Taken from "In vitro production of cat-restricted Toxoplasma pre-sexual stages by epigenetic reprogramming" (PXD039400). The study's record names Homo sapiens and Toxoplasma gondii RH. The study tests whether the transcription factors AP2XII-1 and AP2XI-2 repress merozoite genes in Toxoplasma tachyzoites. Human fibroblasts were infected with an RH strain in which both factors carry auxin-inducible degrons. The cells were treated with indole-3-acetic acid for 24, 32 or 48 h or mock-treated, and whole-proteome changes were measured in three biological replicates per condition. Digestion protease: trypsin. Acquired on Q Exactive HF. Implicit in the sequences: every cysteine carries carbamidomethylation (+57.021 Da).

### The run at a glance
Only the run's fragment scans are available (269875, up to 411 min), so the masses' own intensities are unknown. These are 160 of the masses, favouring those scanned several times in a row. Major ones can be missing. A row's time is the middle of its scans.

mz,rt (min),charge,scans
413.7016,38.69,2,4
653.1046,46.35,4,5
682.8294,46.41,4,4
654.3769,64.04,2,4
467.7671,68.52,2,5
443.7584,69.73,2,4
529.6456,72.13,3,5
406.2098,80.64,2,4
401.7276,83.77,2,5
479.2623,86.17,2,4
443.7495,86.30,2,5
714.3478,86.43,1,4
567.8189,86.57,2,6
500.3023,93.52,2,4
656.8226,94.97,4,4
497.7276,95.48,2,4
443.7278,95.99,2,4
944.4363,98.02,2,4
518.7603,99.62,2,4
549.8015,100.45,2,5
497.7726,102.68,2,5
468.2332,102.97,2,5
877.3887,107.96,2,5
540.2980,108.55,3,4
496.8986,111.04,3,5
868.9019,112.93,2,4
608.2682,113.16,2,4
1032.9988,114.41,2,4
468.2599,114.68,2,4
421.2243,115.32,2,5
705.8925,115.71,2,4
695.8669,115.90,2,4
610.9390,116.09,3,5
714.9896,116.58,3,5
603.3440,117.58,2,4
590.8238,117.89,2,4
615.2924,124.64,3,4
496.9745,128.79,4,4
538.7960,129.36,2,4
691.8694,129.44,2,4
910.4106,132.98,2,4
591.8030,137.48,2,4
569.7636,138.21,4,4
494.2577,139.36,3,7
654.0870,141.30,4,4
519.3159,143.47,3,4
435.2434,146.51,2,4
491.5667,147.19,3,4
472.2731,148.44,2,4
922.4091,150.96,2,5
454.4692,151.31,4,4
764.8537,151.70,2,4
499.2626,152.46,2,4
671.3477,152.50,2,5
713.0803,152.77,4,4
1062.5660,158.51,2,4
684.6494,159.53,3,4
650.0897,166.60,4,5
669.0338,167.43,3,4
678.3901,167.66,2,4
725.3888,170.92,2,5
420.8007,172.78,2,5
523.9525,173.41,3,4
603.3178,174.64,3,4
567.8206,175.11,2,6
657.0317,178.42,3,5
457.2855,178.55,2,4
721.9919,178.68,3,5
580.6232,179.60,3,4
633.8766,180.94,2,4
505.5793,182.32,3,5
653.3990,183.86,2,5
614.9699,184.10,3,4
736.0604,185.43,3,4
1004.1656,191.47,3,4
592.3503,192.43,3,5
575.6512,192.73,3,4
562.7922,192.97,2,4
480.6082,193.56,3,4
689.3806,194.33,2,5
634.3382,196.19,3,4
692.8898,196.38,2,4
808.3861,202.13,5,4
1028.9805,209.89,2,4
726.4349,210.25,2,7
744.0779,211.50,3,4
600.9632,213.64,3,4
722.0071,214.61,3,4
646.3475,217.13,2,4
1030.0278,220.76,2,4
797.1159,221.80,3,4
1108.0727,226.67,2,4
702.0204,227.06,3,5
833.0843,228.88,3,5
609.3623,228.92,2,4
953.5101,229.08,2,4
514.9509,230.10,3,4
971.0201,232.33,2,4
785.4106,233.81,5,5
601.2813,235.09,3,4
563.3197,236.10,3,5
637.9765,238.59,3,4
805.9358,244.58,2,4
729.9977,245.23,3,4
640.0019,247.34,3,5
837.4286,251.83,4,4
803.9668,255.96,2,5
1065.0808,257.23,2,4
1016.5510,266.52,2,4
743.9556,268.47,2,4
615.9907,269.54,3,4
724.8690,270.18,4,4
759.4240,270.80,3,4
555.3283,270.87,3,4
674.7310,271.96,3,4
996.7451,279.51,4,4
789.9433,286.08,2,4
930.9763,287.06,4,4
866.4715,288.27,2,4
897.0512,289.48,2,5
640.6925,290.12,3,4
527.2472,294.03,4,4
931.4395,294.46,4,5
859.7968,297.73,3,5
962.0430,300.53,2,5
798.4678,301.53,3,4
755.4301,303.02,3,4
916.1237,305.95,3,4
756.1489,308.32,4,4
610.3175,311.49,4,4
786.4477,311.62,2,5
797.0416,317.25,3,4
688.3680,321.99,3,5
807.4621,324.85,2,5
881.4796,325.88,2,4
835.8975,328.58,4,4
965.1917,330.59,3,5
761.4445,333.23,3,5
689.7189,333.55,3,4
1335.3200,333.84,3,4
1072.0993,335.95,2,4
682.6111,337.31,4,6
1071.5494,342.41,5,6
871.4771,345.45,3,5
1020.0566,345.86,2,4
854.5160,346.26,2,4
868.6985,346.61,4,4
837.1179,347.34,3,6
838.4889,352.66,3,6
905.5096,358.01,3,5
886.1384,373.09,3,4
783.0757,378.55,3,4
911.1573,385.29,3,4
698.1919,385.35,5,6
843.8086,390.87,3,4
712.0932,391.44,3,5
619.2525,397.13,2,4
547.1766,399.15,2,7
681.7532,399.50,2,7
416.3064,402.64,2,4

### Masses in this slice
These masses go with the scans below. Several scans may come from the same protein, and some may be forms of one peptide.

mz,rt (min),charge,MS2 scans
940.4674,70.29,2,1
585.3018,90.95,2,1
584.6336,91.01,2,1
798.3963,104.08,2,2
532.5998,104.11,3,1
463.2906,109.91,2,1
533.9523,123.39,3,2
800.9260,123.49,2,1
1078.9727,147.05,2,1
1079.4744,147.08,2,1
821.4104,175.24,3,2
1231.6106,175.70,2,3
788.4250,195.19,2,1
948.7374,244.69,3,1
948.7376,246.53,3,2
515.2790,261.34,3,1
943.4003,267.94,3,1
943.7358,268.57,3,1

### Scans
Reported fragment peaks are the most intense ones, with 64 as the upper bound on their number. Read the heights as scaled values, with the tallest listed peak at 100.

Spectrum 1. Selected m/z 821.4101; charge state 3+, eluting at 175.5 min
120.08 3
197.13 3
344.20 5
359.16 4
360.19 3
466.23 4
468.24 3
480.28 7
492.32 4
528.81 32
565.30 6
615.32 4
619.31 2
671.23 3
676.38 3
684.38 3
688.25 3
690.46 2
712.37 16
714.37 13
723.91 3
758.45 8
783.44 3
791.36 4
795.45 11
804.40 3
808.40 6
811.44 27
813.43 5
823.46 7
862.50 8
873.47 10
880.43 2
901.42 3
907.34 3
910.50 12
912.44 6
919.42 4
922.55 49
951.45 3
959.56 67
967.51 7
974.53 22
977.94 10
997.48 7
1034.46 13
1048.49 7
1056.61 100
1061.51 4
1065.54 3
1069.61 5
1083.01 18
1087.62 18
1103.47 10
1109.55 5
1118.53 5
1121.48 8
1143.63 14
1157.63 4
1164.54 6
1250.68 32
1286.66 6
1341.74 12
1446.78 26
Peak identities: y10 at 1056.61, y9 at 959.56, y10(2+) at 528.81, y11 at 1143.63, y13 at 1341.74, b11-18 at 1103.47, b11 at 1121.48, y8 at 862.50, y9(2+) at 480.28, int. PPGDVV at 565.30, b3-18 at 344.20, y4 at 492.32, int. PPGDV at 466.23, b9 at 919.42, b8 at 791.36, b2-18 at 197.13, b9-18 at 901.42, immonium F at 120.08, int. PGDVV at 468.24, y6 at 690.46, b6 at 619.31
Top hit: ITFAGEGDQDSPTSPPGDVVFVVK
Posterior probability: 90%
Could also be: none in contention
From: Heat shock protein 40, putative (BN1205_081030, A0A0F7V6Q6, Toxoplasma gondii)

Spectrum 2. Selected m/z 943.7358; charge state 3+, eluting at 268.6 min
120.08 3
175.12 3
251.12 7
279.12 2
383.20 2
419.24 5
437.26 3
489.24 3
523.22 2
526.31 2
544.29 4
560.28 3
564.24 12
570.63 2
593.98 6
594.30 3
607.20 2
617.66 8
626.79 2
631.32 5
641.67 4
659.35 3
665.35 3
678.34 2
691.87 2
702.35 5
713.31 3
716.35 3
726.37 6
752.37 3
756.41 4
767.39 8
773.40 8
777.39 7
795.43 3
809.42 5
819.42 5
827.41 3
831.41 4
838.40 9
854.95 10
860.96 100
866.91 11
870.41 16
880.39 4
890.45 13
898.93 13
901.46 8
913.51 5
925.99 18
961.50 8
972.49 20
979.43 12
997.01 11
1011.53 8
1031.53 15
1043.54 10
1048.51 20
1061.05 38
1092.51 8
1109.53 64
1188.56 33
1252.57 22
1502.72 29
Peak identities: y11-64 at 1188.56, y11 at 1252.57, y9 at 1048.51, y16(2+) at 870.41, y17(2+) at 898.93, y6 at 767.39, a2 at 251.12, y3 at 419.24, immonium F at 120.08, y1 at 175.12, b2 at 279.12, y11(2+) at 626.79
Top hit: MFFGGDDDFGPFGSVGM(+15.99)GSHSNFPFR with an M+1 precursor
Posterior probability: 90%
Could also be: none in contention
From: Heat shock protein 40, putative (BN1205_081030, A0A0F7V6Q6, Toxoplasma gondii)

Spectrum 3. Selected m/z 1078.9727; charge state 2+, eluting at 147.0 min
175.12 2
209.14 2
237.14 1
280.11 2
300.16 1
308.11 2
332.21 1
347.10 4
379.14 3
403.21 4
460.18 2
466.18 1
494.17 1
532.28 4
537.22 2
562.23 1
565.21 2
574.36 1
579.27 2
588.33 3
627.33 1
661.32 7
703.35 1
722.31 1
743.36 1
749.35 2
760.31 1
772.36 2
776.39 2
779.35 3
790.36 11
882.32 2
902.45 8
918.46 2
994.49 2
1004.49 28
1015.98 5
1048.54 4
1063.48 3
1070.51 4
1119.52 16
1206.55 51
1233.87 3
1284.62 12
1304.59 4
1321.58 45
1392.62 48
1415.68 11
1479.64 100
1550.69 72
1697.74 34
Peak identities: y13 at 1479.64, y14 at 1550.69, y10 at 1206.55, y12 at 1392.62, y11 at 1321.58, y15 at 1697.74, y8 at 1004.49, y9 at 1119.52, y6 at 790.36, y5 at 661.32, int. GEC at 347.10, y4 at 532.28, int. CFA at 379.14, y1 at 175.12, int. CF at 308.11, y6-18 at 772.36, b4 at 460.18, int. CF-28 at 280.11, b3 at 300.16, int. CFAS at 466.18, int. GECF at 494.17
Top hit: IGECFASADSDTIEEELDR
Posterior probability: 50%
Could also be: LGECFASADSDTIEEELDR (50%)
These differ only by I and L, which have the same mass.
From: Prefoldin subunit protein (TGVEG_289210, V4ZNE6, Toxoplasma gondii)

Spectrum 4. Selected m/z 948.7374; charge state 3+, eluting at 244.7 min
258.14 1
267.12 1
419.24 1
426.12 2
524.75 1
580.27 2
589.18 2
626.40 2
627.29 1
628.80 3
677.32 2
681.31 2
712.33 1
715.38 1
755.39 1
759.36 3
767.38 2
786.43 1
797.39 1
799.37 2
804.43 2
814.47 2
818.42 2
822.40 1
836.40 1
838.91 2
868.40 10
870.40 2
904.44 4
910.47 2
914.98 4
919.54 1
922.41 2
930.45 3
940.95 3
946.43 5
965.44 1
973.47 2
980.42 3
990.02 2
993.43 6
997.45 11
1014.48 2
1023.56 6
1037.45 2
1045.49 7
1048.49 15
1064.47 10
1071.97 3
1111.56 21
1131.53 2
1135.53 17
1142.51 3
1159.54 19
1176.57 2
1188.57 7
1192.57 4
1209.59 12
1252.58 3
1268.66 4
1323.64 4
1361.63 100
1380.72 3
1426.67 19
Peak identities: y9 at 1048.49, y7 at 904.44, y11 at 1252.58, y16(2+) at 870.40, y10-64 at 1131.53, y6 at 767.38, y8-18 at 973.47, y3 at 419.24, y9(2+) at 524.75, a2 at 267.12
Top hit: M(+15.99)FFGGDDDFGPFGSVGM(+15.99)GSHSNFPFR
Posterior probability: 60%
Could also be: something else (40%)
From: Heat shock protein 40, putative (BN1205_081030, A0A0F7V6Q6, Toxoplasma gondii), if the peptide is right
Further peaks fit a co-eluting peptide: DSENKGPAFVNPLIPESPEEEELFR [z=3] - y6 at 822.40, b9 at 946.43, b10 at 1045.49, y9 at 1135.53, b11 at 1159.54, y11 at 1361.63

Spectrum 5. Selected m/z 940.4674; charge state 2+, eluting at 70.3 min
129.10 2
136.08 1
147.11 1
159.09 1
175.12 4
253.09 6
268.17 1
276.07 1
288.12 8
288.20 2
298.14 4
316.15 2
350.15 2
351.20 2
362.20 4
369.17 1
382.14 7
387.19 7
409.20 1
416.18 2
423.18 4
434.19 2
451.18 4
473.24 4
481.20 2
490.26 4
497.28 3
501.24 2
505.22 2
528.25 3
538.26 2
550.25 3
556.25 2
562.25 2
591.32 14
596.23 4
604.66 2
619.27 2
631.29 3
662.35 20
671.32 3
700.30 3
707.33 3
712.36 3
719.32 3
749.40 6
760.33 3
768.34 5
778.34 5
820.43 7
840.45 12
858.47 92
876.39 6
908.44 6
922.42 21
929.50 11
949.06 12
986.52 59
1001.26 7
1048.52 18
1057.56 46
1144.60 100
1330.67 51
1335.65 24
Peak identities: y12 at 1144.60, y8 at 858.47, y10 at 986.52, y13 at 1330.67, y11 at 1057.56, y6 at 662.35, y5 at 591.32, y8-18 at 840.45, y9 at 929.50, int. SEA at 288.12, b4 at 387.19, b8-18 at 876.39, y4 at 490.26, y4-17 at 473.24, b3-18 at 298.14, int. SEAY at 451.18, y3 at 362.20, int. PVATQ at 497.28, b5 at 550.25, b3 at 316.15, y1-18 at 129.10, immonium Y at 136.08, b4-18 at 369.17, immonium W at 159.09, int. APV at 268.17, y1 at 147.11
Top hit: VSEAYWSAGAPVATQSQK
Posterior probability: 99%
Could also be: none in contention
From: OST3/OST6 family protein (BN1205_012740, A0A125YXD0, Toxoplasma gondii)

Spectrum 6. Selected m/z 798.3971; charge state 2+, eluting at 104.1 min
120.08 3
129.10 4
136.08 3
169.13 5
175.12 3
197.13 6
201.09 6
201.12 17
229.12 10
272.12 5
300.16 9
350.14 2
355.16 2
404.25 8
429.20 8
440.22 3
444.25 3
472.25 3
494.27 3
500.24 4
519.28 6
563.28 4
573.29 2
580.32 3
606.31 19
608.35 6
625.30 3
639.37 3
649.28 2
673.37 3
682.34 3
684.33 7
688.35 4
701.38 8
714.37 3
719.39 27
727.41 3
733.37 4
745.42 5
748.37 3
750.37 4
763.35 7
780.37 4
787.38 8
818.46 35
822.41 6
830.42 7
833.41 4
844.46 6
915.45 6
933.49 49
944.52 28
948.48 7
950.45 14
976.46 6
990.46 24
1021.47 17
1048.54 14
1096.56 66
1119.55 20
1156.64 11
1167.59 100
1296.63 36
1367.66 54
Peak identities: y10 at 1167.59, y9 at 1096.56, y12 at 1367.66, y8 at 933.49, y11 at 1296.63, y7 at 818.46, y6 at 719.39, b9 at 990.46, y5 at 606.31, a2 at 201.12, b2 at 229.12, b3 at 300.16, y6-18 at 701.38, b4 at 429.20, y3 at 404.25, y4 at 519.28, int. AE at 201.09, int. AEA at 272.12, y1-18 at 129.10, b5 at 500.24, int. LSDK at 444.25, immonium Y at 136.08, int. AYD at 350.14
Top hit: DIAEAYDVLSDKEK
Posterior probability: 99%
Could also be: none in contention
From: Heat shock protein 40, putative (BN1205_081030, A0A0F7V6Q6, Toxoplasma gondii)

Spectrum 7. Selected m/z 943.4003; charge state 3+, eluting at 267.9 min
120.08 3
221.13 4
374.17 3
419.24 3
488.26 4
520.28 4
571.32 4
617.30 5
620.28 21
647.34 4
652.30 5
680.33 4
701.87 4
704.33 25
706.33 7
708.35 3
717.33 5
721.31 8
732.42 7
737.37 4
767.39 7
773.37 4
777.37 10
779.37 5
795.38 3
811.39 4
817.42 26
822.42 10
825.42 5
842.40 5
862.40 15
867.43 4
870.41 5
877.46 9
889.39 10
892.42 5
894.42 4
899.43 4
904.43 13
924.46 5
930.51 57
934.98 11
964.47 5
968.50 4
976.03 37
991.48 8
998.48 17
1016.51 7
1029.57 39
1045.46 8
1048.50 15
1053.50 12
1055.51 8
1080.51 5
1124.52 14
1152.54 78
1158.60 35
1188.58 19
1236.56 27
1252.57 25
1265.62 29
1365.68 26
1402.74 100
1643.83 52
Peak identities: y11 at 1236.56, y16(2+) at 862.40, y9 at 1048.50, y7 at 904.43, y8 at 991.48, y6 at 767.39, immonium F at 120.08, y3 at 419.24
Top hit: M(+15.99)FFGGDDDFGPFGSVGMGSHSNFPFR
Posterior probability: 45%
Could also be: MFFGGDDDFGPFGSVGM(+15.99)GSHSNFPFR (40%)
Too few site-determining ions to place the modification firmly.
From: Heat shock protein 40, putative (BN1205_081030, A0A0F7V6Q6, Toxoplasma gondii)
Further peaks fit a co-eluting peptide: KYIDVLPMFEESWVK [z=2] - b4 at 520.28, y9 at 1152.54, y10 at 1265.62, b11 at 1365.68

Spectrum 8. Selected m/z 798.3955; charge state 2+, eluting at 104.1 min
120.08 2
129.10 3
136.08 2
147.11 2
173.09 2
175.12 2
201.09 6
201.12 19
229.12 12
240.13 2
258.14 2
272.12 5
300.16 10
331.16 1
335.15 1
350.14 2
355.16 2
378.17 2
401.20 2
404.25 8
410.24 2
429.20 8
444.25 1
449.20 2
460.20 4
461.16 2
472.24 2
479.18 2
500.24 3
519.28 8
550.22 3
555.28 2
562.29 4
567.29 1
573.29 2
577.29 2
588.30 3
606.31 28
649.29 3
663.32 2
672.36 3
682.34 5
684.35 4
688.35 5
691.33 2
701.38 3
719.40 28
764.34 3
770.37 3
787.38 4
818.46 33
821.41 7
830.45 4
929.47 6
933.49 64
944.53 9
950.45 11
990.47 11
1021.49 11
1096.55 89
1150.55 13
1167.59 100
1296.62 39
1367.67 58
Same precursor as scan 6 and at about the same time. Shared peaks include that scan's y5, y6, y7, y8, y9, y10, y11 and y12.
Peak identities: y10 at 1167.59, y9 at 1096.55, y8 at 933.49, y12 at 1367.67, y11 at 1296.62, y7 at 818.46, y6 at 719.40, y5 at 606.31, a2 at 201.12, b2 at 229.12, b9 at 990.47, b3 at 300.16, b4 at 429.20, y3 at 404.25, y4 at 519.28, int. AE at 201.09, int. AEA at 272.12, y12(2+) at 684.35, y6-18 at 701.38, b5 at 500.24, y1-18 at 129.10, y5-18 at 588.30, int. AYD at 350.14, a4 at 401.20, immonium Y at 136.08, int. AYDV at 449.20, int. EAYD at 479.18, y1 at 147.11, int. YDV at 378.17, y2-18 at 258.14, int. AE-28 at 173.09, int. LSDK at 444.25, int. SDK at 331.16
Top hit: DIAEAYDVLSDKEK
Posterior probability: 99%
Could also be: none in contention
From: Heat shock protein 40, putative (BN1205_081030, A0A0F7V6Q6, Toxoplasma gondii)

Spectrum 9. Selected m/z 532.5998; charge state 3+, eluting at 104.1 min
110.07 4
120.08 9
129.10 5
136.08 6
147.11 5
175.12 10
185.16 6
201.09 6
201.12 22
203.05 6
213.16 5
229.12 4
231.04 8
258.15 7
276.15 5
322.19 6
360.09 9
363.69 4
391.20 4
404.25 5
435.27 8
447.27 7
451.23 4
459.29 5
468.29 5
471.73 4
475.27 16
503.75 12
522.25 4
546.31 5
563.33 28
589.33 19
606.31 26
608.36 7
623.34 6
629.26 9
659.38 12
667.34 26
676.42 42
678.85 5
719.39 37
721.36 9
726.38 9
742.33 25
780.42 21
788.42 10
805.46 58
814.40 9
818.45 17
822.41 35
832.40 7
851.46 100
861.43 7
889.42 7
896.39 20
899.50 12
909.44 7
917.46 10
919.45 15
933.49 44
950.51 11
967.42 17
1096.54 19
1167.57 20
The same neutral mass as scan 8, in a different charge state and at about the same time. The peaks in common include scan 8's y1, y3, y5, y6, y7, y8, y9 and y10.
Peak identities: y8 at 933.49, y6 at 719.39, y5 at 606.31, a2 at 201.12, y10 at 1167.57, y9 at 1096.54, y7 at 818.45, y2-18 at 258.15, immonium Y at 136.08, y1-18 at 129.10, y2 at 276.15, y1 at 147.11, y3 at 404.25, b2 at 229.12
Top hit: DIAEAYDVLSDKEK
Posterior probability: 99%
Could also be: none in contention
From: Heat shock protein 40, putative (BN1205_081030, A0A0F7V6Q6, Toxoplasma gondii)

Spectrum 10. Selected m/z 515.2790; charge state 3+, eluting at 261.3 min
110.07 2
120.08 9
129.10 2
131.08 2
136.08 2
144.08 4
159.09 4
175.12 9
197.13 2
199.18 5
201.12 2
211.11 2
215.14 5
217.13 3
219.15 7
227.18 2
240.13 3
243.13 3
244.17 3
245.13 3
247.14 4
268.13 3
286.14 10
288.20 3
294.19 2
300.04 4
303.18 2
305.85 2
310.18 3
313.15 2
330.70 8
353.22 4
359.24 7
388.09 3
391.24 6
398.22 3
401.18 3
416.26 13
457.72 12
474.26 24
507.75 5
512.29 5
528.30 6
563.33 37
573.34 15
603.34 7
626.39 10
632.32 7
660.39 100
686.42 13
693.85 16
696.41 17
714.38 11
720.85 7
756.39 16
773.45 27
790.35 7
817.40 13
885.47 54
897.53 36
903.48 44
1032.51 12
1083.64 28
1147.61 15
Peak identities: y7-18 at 885.47, y7 at 903.48, y6 at 756.39, y8 at 1032.51, b3 at 286.14, immonium F at 120.08, y4 at 528.30, y3 at 391.24, y8-18(2+) at 507.75, y2 at 244.17, int. IHF at 398.22, b3-18 at 268.13, y1-18 at 129.10, immonium H at 110.07
Top hit: GDLILEFDIHFPK
Posterior probability: 99%
Could also be: none in contention
From: Heat shock protein 40, putative (BN1205_081030, A0A0F7V6Q6, Toxoplasma gondii)

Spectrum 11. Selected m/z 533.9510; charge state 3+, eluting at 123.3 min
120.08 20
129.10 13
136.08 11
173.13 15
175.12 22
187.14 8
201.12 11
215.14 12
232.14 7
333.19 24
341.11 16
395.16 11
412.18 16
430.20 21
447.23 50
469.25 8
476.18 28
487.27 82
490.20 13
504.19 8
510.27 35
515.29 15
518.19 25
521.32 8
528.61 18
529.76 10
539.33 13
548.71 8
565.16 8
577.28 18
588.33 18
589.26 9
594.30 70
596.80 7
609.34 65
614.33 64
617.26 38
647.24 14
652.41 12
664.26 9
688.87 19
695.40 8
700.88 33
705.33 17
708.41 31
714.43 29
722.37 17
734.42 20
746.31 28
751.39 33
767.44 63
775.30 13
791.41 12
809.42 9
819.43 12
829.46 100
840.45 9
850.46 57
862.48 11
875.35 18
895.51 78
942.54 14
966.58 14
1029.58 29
Peak identities: y7 at 829.46, y4 at 487.27, y6 at 714.43, y9 at 1029.58, y2 at 333.19, b3-18 at 341.11, y9(2+) at 515.29, y8 at 942.54, y1-18 at 129.10, y4-18 at 469.25
Top hit: EDNVLSIDVKPGWK
Posterior probability: 90%
Could also be: none in contention
From: Heat shock protein 40, putative (BN1205_081030, A0A0F7V6Q6, Toxoplasma gondii)

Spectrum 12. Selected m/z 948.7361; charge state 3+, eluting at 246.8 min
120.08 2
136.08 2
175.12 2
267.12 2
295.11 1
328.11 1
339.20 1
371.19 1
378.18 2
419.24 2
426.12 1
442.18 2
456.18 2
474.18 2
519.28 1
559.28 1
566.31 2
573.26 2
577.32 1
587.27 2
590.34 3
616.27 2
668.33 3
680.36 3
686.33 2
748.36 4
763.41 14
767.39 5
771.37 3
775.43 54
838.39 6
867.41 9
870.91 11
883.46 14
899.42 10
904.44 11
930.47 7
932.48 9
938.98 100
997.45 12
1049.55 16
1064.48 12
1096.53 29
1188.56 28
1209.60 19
Peak identities: y11-64 at 1188.56, y7 at 904.44, y6 at 767.39, y5 at 680.36, a2 at 267.12, y4 at 566.31, immonium F at 120.08, b3-64 at 378.18, y1 at 175.12, b3 at 442.18, y3 at 419.24, b2 at 295.11
Top hit: M(+15.99)FFGGDDDFGPFGSVGM(+15.99)GSHSNFPFR
Posterior probability: 90%
Could also be: none in contention
From: Heat shock protein 40, putative (BN1205_081030, A0A0F7V6Q6, Toxoplasma gondii)

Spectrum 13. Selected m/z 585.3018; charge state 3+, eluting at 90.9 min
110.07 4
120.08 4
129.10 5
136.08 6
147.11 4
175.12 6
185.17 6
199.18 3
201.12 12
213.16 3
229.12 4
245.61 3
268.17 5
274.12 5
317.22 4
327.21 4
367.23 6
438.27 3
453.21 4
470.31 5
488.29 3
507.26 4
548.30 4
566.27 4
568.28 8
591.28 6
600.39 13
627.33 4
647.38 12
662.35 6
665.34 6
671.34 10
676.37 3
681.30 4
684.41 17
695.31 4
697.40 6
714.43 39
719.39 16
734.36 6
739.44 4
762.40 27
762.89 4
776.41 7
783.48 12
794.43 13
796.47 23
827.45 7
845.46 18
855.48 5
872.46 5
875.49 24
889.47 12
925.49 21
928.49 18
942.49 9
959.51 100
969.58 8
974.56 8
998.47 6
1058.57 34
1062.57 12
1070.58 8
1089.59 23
Peak identities: y6 at 762.40, y7 at 875.49, y9 at 1089.59, a2 at 201.12, y8 at 974.56, immonium Y at 136.08, y1 at 175.12, y11(2+) at 662.35, b2 at 229.12
Top hit: DIAEAYDVLSDKEKR with an M+2 precursor
Posterior probability: 99%
Could also be: none in contention
From: Heat shock protein 40, putative (BN1205_081030, A0A0F7V6Q6, Toxoplasma gondii)

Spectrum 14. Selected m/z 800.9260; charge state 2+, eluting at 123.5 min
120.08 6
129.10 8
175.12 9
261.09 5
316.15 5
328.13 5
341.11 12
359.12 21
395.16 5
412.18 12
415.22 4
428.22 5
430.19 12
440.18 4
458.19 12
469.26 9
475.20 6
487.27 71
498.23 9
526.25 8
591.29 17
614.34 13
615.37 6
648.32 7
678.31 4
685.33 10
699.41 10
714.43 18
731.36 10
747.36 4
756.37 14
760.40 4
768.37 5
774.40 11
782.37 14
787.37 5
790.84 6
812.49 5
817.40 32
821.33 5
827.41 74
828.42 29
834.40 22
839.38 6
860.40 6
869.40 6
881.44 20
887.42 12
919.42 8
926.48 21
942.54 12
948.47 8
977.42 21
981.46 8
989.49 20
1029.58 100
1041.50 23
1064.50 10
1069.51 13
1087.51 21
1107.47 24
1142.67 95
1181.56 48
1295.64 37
Peak identities: y9 at 1029.58, y10 at 1142.67, y4 at 487.27, b3 at 359.12, y6 at 714.43, y8 at 942.54, a4 at 430.19, b3-18 at 341.11, b4 at 458.19, y4-18 at 469.26, y1-18 at 129.10, b8-17 at 869.40, y5 at 615.37, int. SID at 316.15, b4-18 at 440.18, int. SIDV at 415.22
Top hit: EDNVLSIDVKPGWK with an M+1 precursor
Posterior probability: 99%
Could also be: none in contention
From: Heat shock protein 40, putative (BN1205_081030, A0A0F7V6Q6, Toxoplasma gondii)

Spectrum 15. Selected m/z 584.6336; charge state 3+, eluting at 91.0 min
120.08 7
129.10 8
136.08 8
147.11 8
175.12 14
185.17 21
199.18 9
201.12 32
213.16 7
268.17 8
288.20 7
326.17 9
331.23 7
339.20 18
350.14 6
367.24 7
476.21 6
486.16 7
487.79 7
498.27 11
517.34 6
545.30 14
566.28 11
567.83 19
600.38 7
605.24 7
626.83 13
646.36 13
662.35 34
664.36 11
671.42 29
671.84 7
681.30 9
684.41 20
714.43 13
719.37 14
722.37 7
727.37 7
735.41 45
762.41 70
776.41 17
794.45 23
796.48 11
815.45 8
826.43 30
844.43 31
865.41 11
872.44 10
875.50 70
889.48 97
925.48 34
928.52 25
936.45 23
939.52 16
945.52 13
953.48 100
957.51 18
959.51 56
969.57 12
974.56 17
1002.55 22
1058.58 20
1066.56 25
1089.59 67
Compared with scan 6, this peptide measures about 156.10 Da heavier. Moved by the same mass: scan 6's y5 to 762.41 (y6 here), y6 to 875.50 (y7 here), y7 to 974.56 (y8 here), y8 to 1089.59 (y9 here).
Peak identities: y6 at 762.41, y7 at 875.50, y9 at 1089.59, y11(2+) at 662.35, a2 at 201.12, y8 at 974.56, y1 at 175.12, y9(2+) at 545.30, y10(2+) at 626.83, immonium Y at 136.08, y8(2+) at 487.79, int. AYD at 350.14
Top hit: DIAEAYDVLSDKEKR
Posterior probability: 99%
Could also be: none in contention
From: Heat shock protein 40, putative (BN1205_081030, A0A0F7V6Q6, Toxoplasma gondii)

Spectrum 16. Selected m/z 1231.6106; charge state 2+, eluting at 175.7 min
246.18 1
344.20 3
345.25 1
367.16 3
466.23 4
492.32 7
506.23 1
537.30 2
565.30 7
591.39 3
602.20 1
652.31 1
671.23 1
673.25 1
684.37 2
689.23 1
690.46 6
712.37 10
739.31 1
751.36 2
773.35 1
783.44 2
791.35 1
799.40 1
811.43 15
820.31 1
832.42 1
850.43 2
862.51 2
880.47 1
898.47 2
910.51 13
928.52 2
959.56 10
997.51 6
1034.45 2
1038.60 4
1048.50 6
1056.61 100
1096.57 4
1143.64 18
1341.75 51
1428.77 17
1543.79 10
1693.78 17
Same neutral mass as scan 1, at another charge and at about the same time. Recurring here: scan 1's y4, y6, y8, y9, y10, y11 and y13.
Peak identities: y10 at 1056.61, y13 at 1341.75, y11 at 1143.64, y14 at 1428.77, y9 at 959.56, y15 at 1543.79, int. PPGDVV at 565.30, y4 at 492.32, y6 at 690.46, int. PPGDV at 466.23, y10-18 at 1038.60, int. PPGD at 367.16, b3-18 at 344.20, y5 at 591.39, b10 at 1034.45, y8 at 862.51, b8-18 at 773.35, y3 at 345.25, y2 at 246.18
Top hit: ITFAGEGDQDSPTSPPGDVVFVVK
Posterior probability: 99%
Could also be: none in contention
From: Heat shock protein 40, putative (BN1205_081030, A0A0F7V6Q6, Toxoplasma gondii)

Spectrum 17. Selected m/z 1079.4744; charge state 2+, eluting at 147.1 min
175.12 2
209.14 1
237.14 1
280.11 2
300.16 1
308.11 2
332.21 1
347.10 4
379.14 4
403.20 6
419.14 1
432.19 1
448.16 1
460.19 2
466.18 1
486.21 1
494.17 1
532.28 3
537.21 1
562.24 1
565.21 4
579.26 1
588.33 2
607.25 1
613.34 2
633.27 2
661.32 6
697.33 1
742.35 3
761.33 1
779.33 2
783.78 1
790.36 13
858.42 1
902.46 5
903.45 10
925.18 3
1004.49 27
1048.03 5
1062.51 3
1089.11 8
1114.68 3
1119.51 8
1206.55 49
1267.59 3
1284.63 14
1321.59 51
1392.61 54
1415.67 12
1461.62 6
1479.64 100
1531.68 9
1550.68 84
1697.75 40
Peak identities: y13 at 1479.64, y14 at 1550.68, y12 at 1392.61, y11 at 1321.59, y10 at 1206.55, y15 at 1697.75, y8 at 1004.49, y6 at 790.36, y9 at 1119.51, y5 at 661.32, y13-18 at 1461.62, int. GEC at 347.10, int. CFA at 379.14, y4 at 532.28, b4 at 460.19, y1 at 175.12, int. CF at 308.11, int. CF-28 at 280.11, b3 at 300.16, int. GECF at 494.17, b5 at 607.25, int. CFAS at 466.18, a4 at 432.19, a5 at 579.26, int. DSDT at 419.14
Top hit: IGECFASADSDTIEEELDR with an M+1 precursor
Posterior probability: 50%
Could also be: LGECFASADSDTIEEELDR with an M+1 precursor (50%)
These differ only by I and L, which have the same mass.
From: Prefoldin subunit protein (TGVEG_289210, V4ZNE6, Toxoplasma gondii)

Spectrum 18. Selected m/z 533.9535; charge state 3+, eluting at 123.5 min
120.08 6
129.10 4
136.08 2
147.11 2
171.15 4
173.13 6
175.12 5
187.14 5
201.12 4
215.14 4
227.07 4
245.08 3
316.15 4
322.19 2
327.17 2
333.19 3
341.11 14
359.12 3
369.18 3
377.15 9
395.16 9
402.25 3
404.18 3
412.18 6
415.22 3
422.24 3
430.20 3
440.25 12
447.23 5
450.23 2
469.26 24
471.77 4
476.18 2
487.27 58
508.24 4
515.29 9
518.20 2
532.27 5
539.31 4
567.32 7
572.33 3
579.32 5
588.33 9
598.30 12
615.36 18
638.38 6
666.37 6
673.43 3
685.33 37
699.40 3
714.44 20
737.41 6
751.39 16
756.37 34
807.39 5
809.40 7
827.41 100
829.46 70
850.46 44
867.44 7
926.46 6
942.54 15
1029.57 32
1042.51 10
The same precursor as scan 11 and at about the same time. Recurring here: scan 11's y2, y4, y6, y7, y8, y9 and y9(2+).
Peak identities: y7 at 829.46, y4 at 487.27, y9 at 1029.57, y4-18 at 469.26, y6 at 714.44, y5 at 615.36, y8 at 942.54, b3-18 at 341.11, int. DVKP at 440.25, y9(2+) at 515.29, y1-18 at 129.10, y8(2+) at 471.77, int. SID at 316.15, b2-18 at 227.07, y7(2+) at 415.22, y2 at 333.19, b2 at 245.08, b3 at 359.12, y1 at 147.11
Top hit: EDNVLSIDVKPGWK
Posterior probability: 99%
Could also be: none in contention
From: Heat shock protein 40, putative (BN1205_081030, A0A0F7V6Q6, Toxoplasma gondii)

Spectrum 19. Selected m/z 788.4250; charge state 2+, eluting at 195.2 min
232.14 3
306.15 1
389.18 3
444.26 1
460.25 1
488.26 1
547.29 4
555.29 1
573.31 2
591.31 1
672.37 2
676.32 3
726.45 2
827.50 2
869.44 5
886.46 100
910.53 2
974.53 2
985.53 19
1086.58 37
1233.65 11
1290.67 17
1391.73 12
Peak identities: y8 at 886.46, y10 at 1086.58, y9 at 985.53, y12 at 1290.67, y13 at 1391.73, y11 at 1233.65, y8-17 at 869.44, y5 at 547.29, y2 at 232.14, y6 at 676.32, b6-18 at 573.31, b7-18 at 672.37, int. TGF at 306.15, y4 at 460.25, b6 at 591.31
Top hit: ALTGFTVPIESLDGR
Posterior probability: 99%
Could also be: none in contention
From: Heat shock protein 40, putative (BN1205_081030, A0A0F7V6Q6, Toxoplasma gondii)

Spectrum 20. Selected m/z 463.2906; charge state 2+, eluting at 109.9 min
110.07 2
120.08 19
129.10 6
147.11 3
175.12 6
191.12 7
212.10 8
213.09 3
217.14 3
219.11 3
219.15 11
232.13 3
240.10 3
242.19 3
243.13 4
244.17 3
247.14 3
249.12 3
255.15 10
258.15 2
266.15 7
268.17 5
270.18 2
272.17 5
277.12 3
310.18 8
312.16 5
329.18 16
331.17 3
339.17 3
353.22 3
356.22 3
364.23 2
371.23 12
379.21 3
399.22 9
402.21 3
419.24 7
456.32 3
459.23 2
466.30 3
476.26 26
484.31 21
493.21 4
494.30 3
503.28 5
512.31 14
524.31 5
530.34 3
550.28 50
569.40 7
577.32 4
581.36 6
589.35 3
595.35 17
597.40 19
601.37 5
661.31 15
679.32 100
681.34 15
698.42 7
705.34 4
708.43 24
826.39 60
Peak identities: b4 at 484.31, b5 at 597.40, y3 at 329.18, b3 at 371.23, a5 at 569.40, y3-17 at 312.16, b2 at 242.19, y2 at 232.13, b3-18 at 353.22, a4 at 456.32, b4-18 at 466.30
Top hit: LKELLPNV
Posterior probability: 90%
Could also be: none in contention
From: Heat shock protein 40, putative (BN1205_081030, A0A0F7V6Q6, Toxoplasma gondii)
Further peaks fit a co-eluting peptide: VFEMFPR [z=2] - y1 at 175.12, b2 at 247.14, y2 at 272.17, y3 at 419.24, y4 at 550.28, y5 at 679.32, y6 at 826.39

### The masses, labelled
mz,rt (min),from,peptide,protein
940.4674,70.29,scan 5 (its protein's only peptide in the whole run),VSEAYWSAGAPVATQSQK,OST3/OST6 family protein (A0A125YXD0) (rests on one peptide)
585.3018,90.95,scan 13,DIAEAYDVLSDKEKR with an M+2 precursor,"Heat shock protein 40, putative (A0A0F7V6Q6)"
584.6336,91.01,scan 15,DIAEAYDVLSDKEKR,"Heat shock protein 40, putative (A0A0F7V6Q6)"
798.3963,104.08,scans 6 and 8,DIAEAYDVLSDKEK,"Heat shock protein 40, putative (A0A0F7V6Q6)"
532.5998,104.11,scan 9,DIAEAYDVLSDKEK,"Heat shock protein 40, putative (A0A0F7V6Q6)"
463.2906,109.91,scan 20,LKELLPNV,"Heat shock protein 40, putative (A0A0F7V6Q6)"
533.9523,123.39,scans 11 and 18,EDNVLSIDVKPGWK,"Heat shock protein 40, putative (A0A0F7V6Q6)"
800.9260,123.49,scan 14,EDNVLSIDVKPGWK with an M+1 precursor,"Heat shock protein 40, putative (A0A0F7V6Q6)"
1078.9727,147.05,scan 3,IGECFASADSDTIEEELDR (I or L uncertain),Prefoldin subunit protein (V4ZNE6)
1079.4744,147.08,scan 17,IGECFASADSDTIEEELDR with an M+1 precursor (I or L uncertain),Prefoldin subunit protein (V4ZNE6)
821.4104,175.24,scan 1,ITFAGEGDQDSPTSPPGDVVFVVK,"Heat shock protein 40, putative (A0A0F7V6Q6)"
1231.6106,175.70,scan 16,ITFAGEGDQDSPTSPPGDVVFVVK,"Heat shock protein 40, putative (A0A0F7V6Q6)"
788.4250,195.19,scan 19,ALTGFTVPIESLDGR,"Heat shock protein 40, putative (A0A0F7V6Q6)"
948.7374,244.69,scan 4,M(+15.99)FFGGDDDFGPFGSVGM(+15.99)GSHSNFPFR (uncertain),"Heat shock protein 40, putative (A0A0F7V6Q6), if the peptide is right"
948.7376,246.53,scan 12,M(+15.99)FFGGDDDFGPFGSVGM(+15.99)GSHSNFPFR,"Heat shock protein 40, putative (A0A0F7V6Q6)"
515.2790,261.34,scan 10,GDLILEFDIHFPK,"Heat shock protein 40, putative (A0A0F7V6Q6)"
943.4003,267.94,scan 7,M(+15.99)FFGGDDDFGPFGSVGMGSHSNFPFR (site uncertain),"Heat shock protein 40, putative (A0A0F7V6Q6)"
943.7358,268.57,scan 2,MFFGGDDDFGPFGSVGM(+15.99)GSHSNFPFR with an M+1 precursor,"Heat shock protein 40, putative (A0A0F7V6Q6)"

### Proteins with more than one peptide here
- Scans 1, 2, 6, 7, 8, 9, 10, 11, 12, 13, 14, 15, 16, 18, 19 and 20: 8 peptides of Heat shock protein 40, putative (BN1205_081030, A0A0F7V6Q6, Toxoplasma gondii). These scans cover residues 51-65, 115-140, 194-207, 212-235, 260-274, 317-329 and 339-346 of its 346 residues. Scan 4 may belong here too.